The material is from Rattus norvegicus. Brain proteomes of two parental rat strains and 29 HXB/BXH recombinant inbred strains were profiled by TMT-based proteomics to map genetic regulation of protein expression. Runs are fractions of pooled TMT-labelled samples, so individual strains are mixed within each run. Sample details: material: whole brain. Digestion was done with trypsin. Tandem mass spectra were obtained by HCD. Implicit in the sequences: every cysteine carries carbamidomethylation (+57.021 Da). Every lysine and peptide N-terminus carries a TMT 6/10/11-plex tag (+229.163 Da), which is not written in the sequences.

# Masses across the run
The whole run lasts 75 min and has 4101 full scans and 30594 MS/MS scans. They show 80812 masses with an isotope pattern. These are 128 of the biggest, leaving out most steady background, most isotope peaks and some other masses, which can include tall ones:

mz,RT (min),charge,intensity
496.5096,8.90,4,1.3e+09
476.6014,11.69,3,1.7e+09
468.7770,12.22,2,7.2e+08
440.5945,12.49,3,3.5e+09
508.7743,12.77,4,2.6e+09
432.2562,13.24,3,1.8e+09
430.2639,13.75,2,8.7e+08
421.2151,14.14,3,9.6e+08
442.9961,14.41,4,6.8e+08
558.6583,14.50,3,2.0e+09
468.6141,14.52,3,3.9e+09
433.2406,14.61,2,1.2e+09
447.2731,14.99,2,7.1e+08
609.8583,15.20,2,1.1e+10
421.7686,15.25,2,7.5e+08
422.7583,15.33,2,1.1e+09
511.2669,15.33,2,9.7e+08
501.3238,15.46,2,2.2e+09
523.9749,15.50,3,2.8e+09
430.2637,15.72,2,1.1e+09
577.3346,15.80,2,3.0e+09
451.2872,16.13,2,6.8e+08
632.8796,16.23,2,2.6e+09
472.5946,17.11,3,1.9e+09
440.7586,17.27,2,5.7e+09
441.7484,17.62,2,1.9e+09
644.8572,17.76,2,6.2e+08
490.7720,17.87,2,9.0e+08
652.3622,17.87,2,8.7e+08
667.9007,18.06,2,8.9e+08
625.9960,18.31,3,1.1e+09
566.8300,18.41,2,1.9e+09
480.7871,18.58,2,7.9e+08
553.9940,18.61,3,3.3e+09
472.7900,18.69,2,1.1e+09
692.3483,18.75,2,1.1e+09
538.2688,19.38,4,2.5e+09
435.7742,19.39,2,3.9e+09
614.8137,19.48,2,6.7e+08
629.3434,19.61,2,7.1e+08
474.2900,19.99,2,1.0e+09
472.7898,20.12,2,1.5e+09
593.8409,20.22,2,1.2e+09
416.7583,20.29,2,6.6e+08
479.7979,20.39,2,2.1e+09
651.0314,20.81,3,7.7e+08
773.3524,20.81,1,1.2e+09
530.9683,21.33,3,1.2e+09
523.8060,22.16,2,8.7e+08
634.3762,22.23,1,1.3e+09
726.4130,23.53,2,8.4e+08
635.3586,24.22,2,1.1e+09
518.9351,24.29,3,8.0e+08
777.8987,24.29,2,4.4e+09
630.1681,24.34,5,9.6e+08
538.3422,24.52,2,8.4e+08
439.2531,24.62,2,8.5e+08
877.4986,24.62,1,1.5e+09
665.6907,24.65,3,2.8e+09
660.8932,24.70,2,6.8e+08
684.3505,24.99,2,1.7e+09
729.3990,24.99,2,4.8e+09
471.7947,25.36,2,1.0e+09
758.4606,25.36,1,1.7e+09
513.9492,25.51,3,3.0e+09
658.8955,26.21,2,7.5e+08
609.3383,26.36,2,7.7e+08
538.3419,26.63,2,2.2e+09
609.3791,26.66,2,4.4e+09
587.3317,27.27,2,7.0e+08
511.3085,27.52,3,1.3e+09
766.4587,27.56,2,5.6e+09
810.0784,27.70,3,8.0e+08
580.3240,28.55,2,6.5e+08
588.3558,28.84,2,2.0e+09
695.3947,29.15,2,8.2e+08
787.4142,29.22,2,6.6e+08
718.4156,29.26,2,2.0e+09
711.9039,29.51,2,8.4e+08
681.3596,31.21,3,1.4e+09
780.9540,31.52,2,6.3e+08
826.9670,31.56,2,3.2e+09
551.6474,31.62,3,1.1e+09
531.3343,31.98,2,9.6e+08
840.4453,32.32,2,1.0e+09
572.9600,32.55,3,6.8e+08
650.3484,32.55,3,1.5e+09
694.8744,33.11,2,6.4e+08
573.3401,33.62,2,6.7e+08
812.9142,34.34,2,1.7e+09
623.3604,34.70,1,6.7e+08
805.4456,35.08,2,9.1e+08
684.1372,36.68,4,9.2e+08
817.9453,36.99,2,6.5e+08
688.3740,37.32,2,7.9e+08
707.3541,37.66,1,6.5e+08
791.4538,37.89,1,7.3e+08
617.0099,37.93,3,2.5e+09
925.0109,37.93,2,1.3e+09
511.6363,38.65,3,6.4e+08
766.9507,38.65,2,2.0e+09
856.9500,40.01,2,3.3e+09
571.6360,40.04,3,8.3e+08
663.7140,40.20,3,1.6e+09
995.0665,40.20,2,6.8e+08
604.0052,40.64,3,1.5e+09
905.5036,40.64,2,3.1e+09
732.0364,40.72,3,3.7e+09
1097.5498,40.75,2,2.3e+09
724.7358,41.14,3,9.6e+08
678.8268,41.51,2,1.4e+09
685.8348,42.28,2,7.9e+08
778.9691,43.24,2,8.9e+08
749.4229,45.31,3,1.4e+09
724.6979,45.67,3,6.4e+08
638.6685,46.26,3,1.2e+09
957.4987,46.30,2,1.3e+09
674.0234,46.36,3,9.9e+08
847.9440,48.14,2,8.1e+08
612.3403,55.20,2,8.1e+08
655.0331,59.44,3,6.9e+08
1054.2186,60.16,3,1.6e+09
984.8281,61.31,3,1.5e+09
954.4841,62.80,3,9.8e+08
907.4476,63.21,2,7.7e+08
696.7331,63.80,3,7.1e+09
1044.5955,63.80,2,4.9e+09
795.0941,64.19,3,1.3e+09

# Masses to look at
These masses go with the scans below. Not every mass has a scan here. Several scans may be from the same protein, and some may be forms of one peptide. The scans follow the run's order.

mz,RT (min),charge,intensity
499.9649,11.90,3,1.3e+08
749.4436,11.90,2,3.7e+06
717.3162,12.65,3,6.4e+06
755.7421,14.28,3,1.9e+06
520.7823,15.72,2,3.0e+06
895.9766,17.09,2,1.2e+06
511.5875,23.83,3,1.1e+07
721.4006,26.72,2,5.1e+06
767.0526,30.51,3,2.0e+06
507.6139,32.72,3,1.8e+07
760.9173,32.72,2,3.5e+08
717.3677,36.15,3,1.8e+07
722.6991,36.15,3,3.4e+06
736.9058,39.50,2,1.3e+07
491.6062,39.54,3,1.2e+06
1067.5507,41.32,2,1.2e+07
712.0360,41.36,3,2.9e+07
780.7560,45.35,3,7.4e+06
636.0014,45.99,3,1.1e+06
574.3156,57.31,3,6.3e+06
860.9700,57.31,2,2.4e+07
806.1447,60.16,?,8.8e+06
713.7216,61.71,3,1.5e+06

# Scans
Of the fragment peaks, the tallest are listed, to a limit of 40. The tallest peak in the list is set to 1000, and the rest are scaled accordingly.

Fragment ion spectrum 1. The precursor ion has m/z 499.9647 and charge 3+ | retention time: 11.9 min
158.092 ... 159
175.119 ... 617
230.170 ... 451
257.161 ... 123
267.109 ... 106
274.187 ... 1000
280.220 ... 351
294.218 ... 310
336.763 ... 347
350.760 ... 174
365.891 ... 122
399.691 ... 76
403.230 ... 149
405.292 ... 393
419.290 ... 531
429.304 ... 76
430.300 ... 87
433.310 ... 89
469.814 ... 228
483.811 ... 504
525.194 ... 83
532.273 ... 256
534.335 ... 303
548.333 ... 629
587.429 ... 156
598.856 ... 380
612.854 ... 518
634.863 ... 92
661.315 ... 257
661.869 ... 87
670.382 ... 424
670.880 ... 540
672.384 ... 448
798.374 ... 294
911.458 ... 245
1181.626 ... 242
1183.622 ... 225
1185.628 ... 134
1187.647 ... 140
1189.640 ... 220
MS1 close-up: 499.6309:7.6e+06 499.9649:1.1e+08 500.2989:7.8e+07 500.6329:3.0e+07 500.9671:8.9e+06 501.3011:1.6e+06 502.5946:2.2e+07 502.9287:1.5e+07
Leading candidate: KIHEEEVR [secure]
Source protein: Glial fibrillary acidic protein (Gfap, P47819)
Annotation:
mz,ion
158.092,y1-NH3
175.119,y1
230.170,cleaved tag
257.161,y2-NH3
267.109,int HE
274.187,y2
294.218,b1++
350.760,b2++
399.691,y6++
403.230,y3
419.290,b3++
483.811,b4++
525.194,int HEEE
532.273,y4
548.333,b5++
587.429,b1
612.854,b6++
661.315,y5
798.374,y6
911.458,y7

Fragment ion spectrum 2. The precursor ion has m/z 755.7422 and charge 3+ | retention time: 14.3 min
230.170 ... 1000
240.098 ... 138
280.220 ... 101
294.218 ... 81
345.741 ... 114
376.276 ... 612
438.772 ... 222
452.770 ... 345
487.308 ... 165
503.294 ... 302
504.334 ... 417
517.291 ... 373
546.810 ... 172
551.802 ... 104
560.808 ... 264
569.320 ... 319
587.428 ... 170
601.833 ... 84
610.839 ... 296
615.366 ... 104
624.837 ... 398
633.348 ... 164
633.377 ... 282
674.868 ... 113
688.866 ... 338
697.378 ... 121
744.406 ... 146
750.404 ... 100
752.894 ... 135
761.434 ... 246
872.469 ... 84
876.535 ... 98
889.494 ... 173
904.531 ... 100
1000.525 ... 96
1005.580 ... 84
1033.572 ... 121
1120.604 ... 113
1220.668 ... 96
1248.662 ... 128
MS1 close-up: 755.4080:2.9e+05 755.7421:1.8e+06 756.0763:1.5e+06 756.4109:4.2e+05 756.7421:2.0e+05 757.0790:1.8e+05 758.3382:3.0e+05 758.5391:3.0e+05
Leading candidate: KMGEESQQQQEQK [secure]
Source protein: Regulating synaptic membrane exocytosis protein 2 (Rims2, Q9JIS1)
Annotation:
mz,ion
230.170,cleaved tag
294.218,b1++
376.276,y1
452.770,b4++
487.308,y2-NH3
504.334,y2
517.291,b5++
551.802,b6-H2O++
560.808,b6++
587.428,b1
615.366,y3-H2O
624.837,b7++
633.377,y3
688.866,b8++
744.406,y4-NH3
752.894,b9++
761.434,y4
872.469,y5-NH3
876.535,a4
889.494,y5
904.531,b4
1000.525,y6-NH3
1005.580,a5
1033.572,b5
1120.604,b6
1220.668,a7
1248.662,b7

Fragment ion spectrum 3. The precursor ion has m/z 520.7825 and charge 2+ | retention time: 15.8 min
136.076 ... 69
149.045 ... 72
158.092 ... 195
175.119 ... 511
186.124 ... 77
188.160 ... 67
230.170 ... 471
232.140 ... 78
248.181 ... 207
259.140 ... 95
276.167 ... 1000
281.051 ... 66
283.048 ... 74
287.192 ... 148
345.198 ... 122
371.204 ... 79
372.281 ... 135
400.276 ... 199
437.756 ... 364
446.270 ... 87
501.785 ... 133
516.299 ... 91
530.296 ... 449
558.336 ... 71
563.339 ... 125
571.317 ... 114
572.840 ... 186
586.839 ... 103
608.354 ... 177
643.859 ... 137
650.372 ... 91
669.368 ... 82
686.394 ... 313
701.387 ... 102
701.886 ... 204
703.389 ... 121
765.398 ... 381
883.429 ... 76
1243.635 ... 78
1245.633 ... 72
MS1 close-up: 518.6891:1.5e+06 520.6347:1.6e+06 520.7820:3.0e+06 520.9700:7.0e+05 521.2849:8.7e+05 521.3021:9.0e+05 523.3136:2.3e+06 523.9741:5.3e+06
Leading candidate: GLYSDTR [probable]
Source protein: Nuclear cap-binding protein subunit 3 (Ncbp3, D3ZXL5)
Annotation:
mz,ion
136.076,imm(Y)
158.092,y1-NH3
175.119,y1
230.170,cleaved tag
259.140,y2-NH3
276.167,y2
287.192,b1
372.281,a2
400.276,b2
563.339,b3
650.372,b4
765.398,b5

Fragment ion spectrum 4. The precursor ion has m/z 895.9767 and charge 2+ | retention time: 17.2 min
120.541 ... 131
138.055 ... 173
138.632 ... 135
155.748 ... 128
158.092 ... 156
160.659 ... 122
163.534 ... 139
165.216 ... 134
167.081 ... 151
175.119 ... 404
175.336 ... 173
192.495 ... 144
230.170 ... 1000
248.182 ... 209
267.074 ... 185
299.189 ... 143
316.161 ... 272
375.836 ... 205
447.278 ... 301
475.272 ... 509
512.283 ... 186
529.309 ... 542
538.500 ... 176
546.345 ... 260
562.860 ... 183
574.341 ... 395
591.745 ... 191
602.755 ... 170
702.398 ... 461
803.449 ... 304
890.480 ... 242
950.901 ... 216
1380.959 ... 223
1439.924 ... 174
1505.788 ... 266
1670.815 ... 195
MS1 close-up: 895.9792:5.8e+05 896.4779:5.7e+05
Leading candidate: TGSVQTSPSSTPVTGR [probable]
Source protein: Regulating synaptic membrane exocytosis protein 2 (Rims2, Q9JIS1)
Annotation:
mz,ion
158.092,y1-NH3
175.119,y1
230.170,cleaved tag
316.161,y3-NH3
447.278,a3
475.272,b3
512.283,y5-NH3
529.309,y5
546.345,a4
574.341,b4
702.398,b5
803.449,b6
890.480,b7

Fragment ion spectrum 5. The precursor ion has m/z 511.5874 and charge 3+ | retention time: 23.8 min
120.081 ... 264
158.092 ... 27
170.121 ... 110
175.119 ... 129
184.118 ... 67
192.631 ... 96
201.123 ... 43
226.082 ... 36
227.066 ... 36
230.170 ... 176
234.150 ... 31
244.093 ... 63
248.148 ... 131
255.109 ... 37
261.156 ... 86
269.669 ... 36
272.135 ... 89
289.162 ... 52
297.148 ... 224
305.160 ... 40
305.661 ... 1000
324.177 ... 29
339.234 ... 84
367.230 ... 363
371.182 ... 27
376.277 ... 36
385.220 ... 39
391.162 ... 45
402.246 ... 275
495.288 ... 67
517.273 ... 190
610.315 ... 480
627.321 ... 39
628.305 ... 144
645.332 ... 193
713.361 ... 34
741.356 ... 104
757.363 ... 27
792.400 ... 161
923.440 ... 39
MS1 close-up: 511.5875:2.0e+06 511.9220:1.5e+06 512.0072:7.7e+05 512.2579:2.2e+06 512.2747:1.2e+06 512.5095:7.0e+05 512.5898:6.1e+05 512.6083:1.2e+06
Leading candidate: HQDMFQDLNR [secure]
Source protein: Adhesion G protein-coupled receptor B1 (Adgrb1, C0HL12)
Annotation:
mz,ion
120.081,imm(F)
158.092,y1-NH3
175.119,y1
184.118,b1++
230.170,cleaved tag
244.093,int QD
248.148,b2++
272.135,y2-NH3
289.162,y2
297.148,b3-NH3++
305.661,b3++
339.234,a1
367.230,b1
371.182,b4++
385.220,y3-NH3
391.162,int FQD
402.246,y3
495.288,b2
517.273,y4
610.315,b3
627.321,y5-H2O
628.305,y5-NH3
645.332,y5
713.361,a4
741.356,b4
792.400,y6
923.440,y7

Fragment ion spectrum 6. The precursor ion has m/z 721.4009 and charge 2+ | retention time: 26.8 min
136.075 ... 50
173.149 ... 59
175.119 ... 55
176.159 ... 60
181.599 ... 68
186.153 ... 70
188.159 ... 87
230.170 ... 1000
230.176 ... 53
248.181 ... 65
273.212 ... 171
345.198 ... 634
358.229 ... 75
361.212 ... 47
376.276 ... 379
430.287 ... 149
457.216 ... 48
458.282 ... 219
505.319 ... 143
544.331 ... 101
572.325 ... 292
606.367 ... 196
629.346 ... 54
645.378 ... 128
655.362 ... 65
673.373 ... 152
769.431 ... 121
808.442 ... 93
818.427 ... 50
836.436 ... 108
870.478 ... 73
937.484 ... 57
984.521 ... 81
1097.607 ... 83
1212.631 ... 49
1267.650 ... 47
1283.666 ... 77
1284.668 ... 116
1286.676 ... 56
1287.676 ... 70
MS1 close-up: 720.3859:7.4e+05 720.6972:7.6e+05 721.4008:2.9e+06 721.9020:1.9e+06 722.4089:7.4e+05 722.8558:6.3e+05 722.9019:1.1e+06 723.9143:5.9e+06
Leading candidate: DLNTYTEK [secure]
Source protein: Lateral signaling target protein 2 homolog (Zfyve28, A0A8I5ZMR3)
Annotation:
mz,ion
136.075,imm(Y)
230.170,cleaved tag
345.198,b1
376.276,y1
430.287,a2
458.282,b2
505.319,y2
544.331,a3
572.325,b3
606.367,y3
645.378,a4
655.362,b4-H2O
673.373,b4
769.431,y4
808.442,a5
818.427,b5-H2O
836.436,b5
870.478,y5
937.484,b6
984.521,y6
1097.607,y7

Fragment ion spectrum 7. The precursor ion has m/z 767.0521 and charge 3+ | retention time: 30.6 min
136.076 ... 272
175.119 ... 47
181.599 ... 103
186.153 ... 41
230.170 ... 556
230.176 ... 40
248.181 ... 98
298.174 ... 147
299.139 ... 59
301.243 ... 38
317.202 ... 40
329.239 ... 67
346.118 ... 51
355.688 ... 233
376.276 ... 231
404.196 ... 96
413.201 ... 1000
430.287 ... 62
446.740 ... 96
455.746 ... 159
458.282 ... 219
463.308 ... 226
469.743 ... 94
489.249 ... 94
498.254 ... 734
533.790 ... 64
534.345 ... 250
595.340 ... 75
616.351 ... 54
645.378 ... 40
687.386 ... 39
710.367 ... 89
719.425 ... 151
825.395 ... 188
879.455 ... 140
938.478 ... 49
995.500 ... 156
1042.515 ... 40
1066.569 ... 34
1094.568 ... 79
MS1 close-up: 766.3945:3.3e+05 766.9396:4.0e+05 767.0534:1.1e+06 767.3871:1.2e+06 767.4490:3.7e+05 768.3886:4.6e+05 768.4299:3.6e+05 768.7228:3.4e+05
Leading candidate: VEHDDLGVYYCGQASK [secure]
Source protein: Ig-like domain-containing protein (A0ABK0LDV7)
Annotation:
mz,ion
136.076,imm(Y)
230.170,cleaved tag
298.174,b3++
301.243,a1
329.239,b1
346.118,int CGQ
355.688,b4++
376.276,y1
404.196,b5-H2O++
413.201,b5++
430.287,a2
458.282,b2
463.308,y2
469.743,b6++
489.249,b7-H2O++
498.254,b7++
534.345,y3
595.340,b3
645.378,y4-NH3
710.367,b4
719.425,y5
825.395,b5
879.455,y6
938.478,b6
995.500,b7
1042.515,y7
1066.569,a8
1094.568,b8

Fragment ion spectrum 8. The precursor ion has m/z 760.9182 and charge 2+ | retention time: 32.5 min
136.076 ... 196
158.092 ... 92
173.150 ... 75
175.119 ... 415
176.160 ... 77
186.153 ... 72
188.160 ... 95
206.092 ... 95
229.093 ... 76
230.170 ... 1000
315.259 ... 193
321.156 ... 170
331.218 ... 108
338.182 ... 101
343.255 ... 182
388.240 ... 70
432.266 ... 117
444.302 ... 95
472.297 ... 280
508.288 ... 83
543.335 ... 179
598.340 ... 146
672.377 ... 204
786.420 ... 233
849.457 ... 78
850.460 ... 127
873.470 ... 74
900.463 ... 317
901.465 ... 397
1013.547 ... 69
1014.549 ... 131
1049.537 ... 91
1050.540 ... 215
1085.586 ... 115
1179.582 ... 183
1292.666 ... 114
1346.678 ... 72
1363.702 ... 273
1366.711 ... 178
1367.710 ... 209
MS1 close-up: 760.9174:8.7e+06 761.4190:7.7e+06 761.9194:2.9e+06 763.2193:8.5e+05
Leading candidate: LEAENNLAVYR [secure]
Source protein: Glial fibrillary acidic protein (Gfap, P47819)
Annotation:
mz,ion
136.076,imm(Y)
158.092,y1-NH3
175.119,y1
229.093,int NN
230.170,cleaved tag
315.259,a1
321.156,y2-NH3
338.182,y2
343.255,b1
444.302,a2
472.297,b2
508.288,y4
543.335,b3
672.377,b4
786.420,b5
849.457,y7
900.463,b6
1013.547,b7
1049.537,y9

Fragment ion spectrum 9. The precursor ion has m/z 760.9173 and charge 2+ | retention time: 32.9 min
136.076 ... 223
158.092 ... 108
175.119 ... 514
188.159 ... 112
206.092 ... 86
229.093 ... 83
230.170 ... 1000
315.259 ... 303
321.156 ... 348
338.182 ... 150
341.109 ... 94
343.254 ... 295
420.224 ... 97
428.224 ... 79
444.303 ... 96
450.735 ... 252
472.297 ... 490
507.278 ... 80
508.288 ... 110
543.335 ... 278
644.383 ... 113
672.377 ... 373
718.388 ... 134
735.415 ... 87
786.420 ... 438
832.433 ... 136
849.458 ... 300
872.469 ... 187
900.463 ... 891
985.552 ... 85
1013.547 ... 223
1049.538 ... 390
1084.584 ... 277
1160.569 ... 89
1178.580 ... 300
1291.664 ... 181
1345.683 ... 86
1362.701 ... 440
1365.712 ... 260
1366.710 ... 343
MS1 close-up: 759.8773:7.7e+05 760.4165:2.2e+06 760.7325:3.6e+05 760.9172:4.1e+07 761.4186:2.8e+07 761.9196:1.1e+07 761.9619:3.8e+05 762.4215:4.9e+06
The same precursor as scan 8 and at about the same time. Recurring here: that scan's b5, b6, b7, y1, y2, y4, y7 and y9.
Leading candidate: LEAENNLAVYR [secure]
Source protein: Glial fibrillary acidic protein (Gfap, P47819)
Annotation:
mz,ion
136.076,imm(Y)
158.092,y1-NH3
175.119,y1
229.093,int NN
230.170,cleaved tag
315.259,a1
321.156,y2-NH3
338.182,y2
343.254,b1
420.224,y3-NH3
444.303,a2
472.297,b2
508.288,y4
543.335,b3
644.383,a4
672.377,b4
718.388,y6-NH3
735.415,y6
786.420,b5
832.433,y7-NH3
849.458,y7
872.469,a6
900.463,b6
985.552,a7
1013.547,b7
1049.538,y9
1084.584,b8
1160.569,y10-H2O
1178.580,y10

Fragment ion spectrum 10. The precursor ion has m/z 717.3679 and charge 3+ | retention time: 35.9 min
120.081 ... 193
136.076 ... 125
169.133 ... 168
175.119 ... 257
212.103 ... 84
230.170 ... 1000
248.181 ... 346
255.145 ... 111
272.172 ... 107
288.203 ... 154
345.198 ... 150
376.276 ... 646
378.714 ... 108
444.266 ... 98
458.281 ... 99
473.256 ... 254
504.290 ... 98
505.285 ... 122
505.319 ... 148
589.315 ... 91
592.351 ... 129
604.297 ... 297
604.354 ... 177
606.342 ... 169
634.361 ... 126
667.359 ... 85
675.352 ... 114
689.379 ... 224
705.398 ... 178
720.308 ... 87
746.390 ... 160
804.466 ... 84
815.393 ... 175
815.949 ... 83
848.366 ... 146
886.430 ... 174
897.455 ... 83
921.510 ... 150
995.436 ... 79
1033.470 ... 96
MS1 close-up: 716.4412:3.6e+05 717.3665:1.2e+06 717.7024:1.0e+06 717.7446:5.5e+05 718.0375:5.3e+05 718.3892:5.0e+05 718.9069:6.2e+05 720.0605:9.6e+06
Leading candidate: QDMPNAM(ox)PVSELTDK [secure]
Source protein: ADP-ribosylation factor 5 (Arf5, P84083)
Annotation:
mz,ion
230.170,cleaved tag
376.276,y1
473.256,b2
592.351,y3
604.297,b3
815.393,b5
886.430,b6
921.510,y6
1033.470,b7

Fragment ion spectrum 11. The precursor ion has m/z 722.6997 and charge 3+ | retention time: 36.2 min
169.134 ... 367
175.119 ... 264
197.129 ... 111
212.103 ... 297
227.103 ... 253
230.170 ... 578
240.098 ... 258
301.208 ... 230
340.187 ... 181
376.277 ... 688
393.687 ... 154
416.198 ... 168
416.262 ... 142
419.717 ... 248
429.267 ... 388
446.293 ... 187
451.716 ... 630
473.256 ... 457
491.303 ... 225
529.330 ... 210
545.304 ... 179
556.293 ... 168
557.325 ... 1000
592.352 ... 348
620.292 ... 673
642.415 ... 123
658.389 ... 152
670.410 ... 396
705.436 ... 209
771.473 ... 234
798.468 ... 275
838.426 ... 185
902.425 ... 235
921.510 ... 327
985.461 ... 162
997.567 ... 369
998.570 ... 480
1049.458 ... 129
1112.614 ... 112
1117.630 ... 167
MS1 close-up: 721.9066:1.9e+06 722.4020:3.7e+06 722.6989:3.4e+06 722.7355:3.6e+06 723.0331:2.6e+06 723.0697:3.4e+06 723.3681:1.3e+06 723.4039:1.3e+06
Compared with scan 10, the neutral mass is about 16.00 Da heavier. Shared peaks include scan 10's b2, y1, y3 and y6. Moved by the same mass: that scan's b3 to 620.292, b6 to 902.425, b7 to 1049.458.
Leading candidate: QDM(ox)PNAM(ox)PVSELTDK [secure]
Source protein: ADP-ribosylation factor 5 (Arf5, P84083)
Annotation:
mz,ion
230.170,cleaved tag
376.277,y1
473.256,b2
491.303,y2
556.293,b3-CH4SO
592.352,y3
620.292,b3
705.436,y4
838.426,b6-CH4SO
902.425,b6
921.510,y6
985.461,b7-CH4SO
1049.458,b7
1117.630,y8

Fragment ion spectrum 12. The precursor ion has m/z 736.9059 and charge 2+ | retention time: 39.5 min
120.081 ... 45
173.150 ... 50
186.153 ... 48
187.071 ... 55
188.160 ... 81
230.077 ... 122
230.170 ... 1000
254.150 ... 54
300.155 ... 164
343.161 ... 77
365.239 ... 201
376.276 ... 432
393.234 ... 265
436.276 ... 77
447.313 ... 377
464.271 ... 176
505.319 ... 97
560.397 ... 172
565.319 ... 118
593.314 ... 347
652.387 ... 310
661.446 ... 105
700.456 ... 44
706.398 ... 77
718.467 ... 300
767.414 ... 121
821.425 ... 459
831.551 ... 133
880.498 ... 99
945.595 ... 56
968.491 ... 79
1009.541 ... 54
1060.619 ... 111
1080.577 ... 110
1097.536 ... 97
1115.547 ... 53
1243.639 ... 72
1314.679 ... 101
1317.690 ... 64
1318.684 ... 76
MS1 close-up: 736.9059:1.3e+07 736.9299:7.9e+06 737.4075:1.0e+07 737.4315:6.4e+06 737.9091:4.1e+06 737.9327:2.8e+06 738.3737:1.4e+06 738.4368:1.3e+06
Leading candidate: YAELDFEK [secure]
Source protein: Adhesion G protein-coupled receptor B1 (Adgrb1, C0HL12)
Annotation:
mz,ion
120.081,imm(F)
230.170,cleaved tag
365.239,a1
376.276,y1
393.234,b1
436.276,a2
464.271,b2
505.319,y2
565.319,a3
593.314,b3
652.387,y3
706.398,b4
767.414,y4
821.425,b5
880.498,y5
968.491,b6
1009.541,y6
1080.577,y7
1097.536,b7

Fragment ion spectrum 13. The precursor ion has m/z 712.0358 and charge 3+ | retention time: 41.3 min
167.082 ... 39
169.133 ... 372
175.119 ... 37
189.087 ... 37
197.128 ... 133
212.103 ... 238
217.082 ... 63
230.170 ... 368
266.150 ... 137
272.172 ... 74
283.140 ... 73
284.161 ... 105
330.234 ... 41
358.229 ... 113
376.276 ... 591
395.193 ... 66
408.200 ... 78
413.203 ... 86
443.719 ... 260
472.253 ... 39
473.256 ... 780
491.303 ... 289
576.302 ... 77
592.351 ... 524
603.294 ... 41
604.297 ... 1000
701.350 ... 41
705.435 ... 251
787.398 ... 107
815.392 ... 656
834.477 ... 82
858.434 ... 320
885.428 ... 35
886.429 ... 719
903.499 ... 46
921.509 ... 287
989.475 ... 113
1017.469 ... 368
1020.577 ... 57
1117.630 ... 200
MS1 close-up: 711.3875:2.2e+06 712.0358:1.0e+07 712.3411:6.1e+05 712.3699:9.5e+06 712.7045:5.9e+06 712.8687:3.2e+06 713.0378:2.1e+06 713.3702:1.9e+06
Relative to scan 10, the neutral mass is about 16.00 Da lighter. Shared peaks include that scan's b2, b3, b5, b6, y1, y3 and y6. Moved by the same mass: that scan's b7 to 1017.469.
Leading candidate: QDMPNAMPVSELTDK [secure]
Source protein: ADP-ribosylation factor 5 (Arf5, P84083)
Annotation:
mz,ion
169.133,int PV-CO
189.087,int SE-CO
197.128,int PV
212.103,int PN
217.082,int SE
230.170,cleaved tag
266.150,int PVS-H2O
283.140,int PNA
284.161,int PVS
330.234,a1
358.229,b1
376.276,y1
413.203,int PVSE
473.256,b2
491.303,y2
576.302,a3
592.351,y3
604.297,b3
701.350,b4
705.435,y4
787.398,a5
815.392,b5
834.477,y5
858.434,a6
886.429,b6
903.499,y6-H2O
921.509,y6
989.475,a7
1017.469,b7
1020.577,y7
1117.630,y8

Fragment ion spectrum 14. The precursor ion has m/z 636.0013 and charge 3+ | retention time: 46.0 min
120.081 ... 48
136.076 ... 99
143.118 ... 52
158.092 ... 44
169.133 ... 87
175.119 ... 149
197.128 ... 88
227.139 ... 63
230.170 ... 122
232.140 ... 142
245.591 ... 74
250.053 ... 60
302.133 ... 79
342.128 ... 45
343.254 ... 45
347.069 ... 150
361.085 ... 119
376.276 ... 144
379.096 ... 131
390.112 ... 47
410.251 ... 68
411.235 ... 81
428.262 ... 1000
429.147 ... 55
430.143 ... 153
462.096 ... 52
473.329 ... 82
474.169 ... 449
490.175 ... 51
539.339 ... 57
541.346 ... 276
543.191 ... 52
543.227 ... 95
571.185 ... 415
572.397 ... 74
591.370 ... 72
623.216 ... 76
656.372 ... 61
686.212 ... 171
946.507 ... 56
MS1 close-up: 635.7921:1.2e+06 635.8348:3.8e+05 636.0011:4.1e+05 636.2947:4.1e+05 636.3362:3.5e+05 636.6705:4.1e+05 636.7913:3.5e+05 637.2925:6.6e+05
Leading candidate: LFTPEEYEEYK [probable]
Source protein: Protein FAM221A (Fam221a, Q4V8D7)
Annotation:
mz,ion
120.081,imm(F)
136.076,imm(Y)
230.170,cleaved tag
343.254,b1
376.276,y1
539.339,y2
591.370,b3
946.507,b6

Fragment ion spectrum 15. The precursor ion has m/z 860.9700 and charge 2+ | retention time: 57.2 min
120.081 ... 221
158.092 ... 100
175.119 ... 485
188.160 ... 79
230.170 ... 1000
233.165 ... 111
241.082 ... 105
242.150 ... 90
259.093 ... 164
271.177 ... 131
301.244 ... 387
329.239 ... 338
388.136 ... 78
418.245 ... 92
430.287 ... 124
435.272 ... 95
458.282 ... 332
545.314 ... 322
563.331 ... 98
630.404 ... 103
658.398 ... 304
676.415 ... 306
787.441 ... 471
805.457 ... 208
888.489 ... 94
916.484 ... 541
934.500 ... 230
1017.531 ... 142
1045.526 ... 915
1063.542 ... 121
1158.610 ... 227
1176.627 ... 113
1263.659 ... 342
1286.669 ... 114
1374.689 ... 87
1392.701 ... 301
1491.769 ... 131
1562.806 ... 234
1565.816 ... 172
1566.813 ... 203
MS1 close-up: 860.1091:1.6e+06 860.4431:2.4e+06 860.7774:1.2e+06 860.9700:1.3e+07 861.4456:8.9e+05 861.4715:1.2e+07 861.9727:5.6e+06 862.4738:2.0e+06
Leading candidate: VESLEEEIQFLR [secure]
Source protein: Glial fibrillary acidic protein (Gfap, P47819)
Annotation:
mz,ion
120.081,imm(F)
158.092,y1-NH3
175.119,y1
230.170,cleaved tag
241.082,int EE-H2O
242.150,int IQ
259.093,int EE
271.177,y2-NH3
301.244,a1
329.239,b1
388.136,int EEE
418.245,y3-NH3
430.287,a2
435.272,y3
458.282,b2
545.314,b3
563.331,y4
630.404,a4
658.398,b4
676.415,y5
787.441,b5
805.457,y6
888.489,a6
916.484,b6
934.500,y7
1017.531,a7
1045.526,b7
1063.542,y8
1158.610,b8
1176.627,y9
1263.659,y10
1286.669,b9
1374.689,y11-H2O
1392.701,y11

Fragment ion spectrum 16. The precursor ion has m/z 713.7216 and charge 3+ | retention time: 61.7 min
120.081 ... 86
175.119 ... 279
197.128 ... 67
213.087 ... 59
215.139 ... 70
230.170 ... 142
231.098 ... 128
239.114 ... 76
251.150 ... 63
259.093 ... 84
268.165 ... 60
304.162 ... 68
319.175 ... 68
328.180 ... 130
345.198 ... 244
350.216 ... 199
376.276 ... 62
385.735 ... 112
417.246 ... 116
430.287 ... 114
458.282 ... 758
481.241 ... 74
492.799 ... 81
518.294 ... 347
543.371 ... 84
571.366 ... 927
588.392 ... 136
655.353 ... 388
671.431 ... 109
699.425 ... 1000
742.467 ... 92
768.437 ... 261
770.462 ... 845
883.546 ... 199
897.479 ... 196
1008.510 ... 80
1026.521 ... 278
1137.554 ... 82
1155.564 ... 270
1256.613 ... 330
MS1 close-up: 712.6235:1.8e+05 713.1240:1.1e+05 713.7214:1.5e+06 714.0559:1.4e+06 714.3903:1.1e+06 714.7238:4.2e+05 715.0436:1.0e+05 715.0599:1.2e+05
Leading candidate: DLLQALTEEELHTLER [secure]
Source protein: Lateral signaling target protein 2 homolog (Zfyve28, A0A8I5ZMR3)
Annotation:
mz,ion
175.119,y1
197.128,int LT-H2O
213.087,int TE-H2O
215.139,int LT
230.170,cleaved tag
231.098,int TE
239.114,int HT
251.150,int LH
259.093,int EE
304.162,y2
319.175,y5-H2O++
328.180,y5++
345.198,b1
417.246,y3
430.287,a2
458.282,b2
481.241,int ELHT
518.294,y4
543.371,a3
571.366,b3
655.353,y5
671.431,a4
699.425,b4
742.467,a5
768.437,y6
770.462,b5
883.546,b6
897.479,y7
1008.510,y8-H2O
1026.521,y8
1137.554,y9-H2O
1155.564,y9
1256.613,y10

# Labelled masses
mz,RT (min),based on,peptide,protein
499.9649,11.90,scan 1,KIHEEEVR,Gfap
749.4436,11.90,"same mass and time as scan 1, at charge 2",KIHEEEVR,Gfap
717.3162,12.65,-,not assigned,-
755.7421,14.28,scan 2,KMGEESQQQQEQK,Rims2
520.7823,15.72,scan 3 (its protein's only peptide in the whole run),GLYSDTR,Ncbp3 (rests on one peptide)
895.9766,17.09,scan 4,TGSVQTSPSSTPVTGR,Rims2
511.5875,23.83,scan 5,HQDMFQDLNR,Adgrb1
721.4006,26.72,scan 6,DLNTYTEK,Zfyve28
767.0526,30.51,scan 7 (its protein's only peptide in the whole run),VEHDDLGVYYCGQASK,Ig-like domain-containing protein (A0ABK0LDV7) (rests on one peptide)
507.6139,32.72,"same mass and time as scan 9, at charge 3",LEAENNLAVYR,Gfap
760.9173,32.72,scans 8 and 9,LEAENNLAVYR,Gfap
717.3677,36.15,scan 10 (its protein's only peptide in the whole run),QDMPNAM(ox)PVSELTDK,Arf5 (rests on one peptide)
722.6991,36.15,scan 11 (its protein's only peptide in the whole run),QDM(ox)PNAM(ox)PVSELTDK,Arf5 (rests on one peptide)
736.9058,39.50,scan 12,YAELDFEK,Adgrb1
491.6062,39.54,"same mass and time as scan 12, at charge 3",YAELDFEK,Adgrb1
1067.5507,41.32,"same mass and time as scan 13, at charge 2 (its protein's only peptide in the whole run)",QDMPNAMPVSELTDK,Arf5 (rests on one peptide)
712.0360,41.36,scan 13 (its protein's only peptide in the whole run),QDMPNAMPVSELTDK,Arf5 (rests on one peptide)
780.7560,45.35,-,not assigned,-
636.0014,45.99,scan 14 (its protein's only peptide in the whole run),LFTPEEYEEYK,Fam221a (rests on one peptide)
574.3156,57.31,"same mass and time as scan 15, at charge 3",VESLEEEIQFLR,Gfap
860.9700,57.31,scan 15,VESLEEEIQFLR,Gfap
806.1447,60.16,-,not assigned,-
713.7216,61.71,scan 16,DLLQALTEEELHTLER,Zfyve28

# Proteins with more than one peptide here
- Scans 1, 8, 9 and 15: 3 peptides of Glial fibrillary acidic protein (Gfap, P47819). These scans cover residues 161-171 and 188-207 of its 430 residues.
- Scans 2 and 4: 2 peptides of Regulating synaptic membrane exocytosis protein 2 (Rims2, Q9JIS1). These scans cover residues 74-86 and 1100-1115 of its 1555 residues.
- Scans 5 and 12: 2 peptides of Adhesion G protein-coupled receptor B1 (Adgrb1, C0HL12). These scans cover residues 1470-1477 and 1485-1494 of its 1577 residues.
- Scans 6 and 16: 2 peptides of Lateral signaling target protein 2 homolog (Zfyve28, A0A8I5ZMR3). These scans cover residues 149-156 and 269-284 of its 917 residues.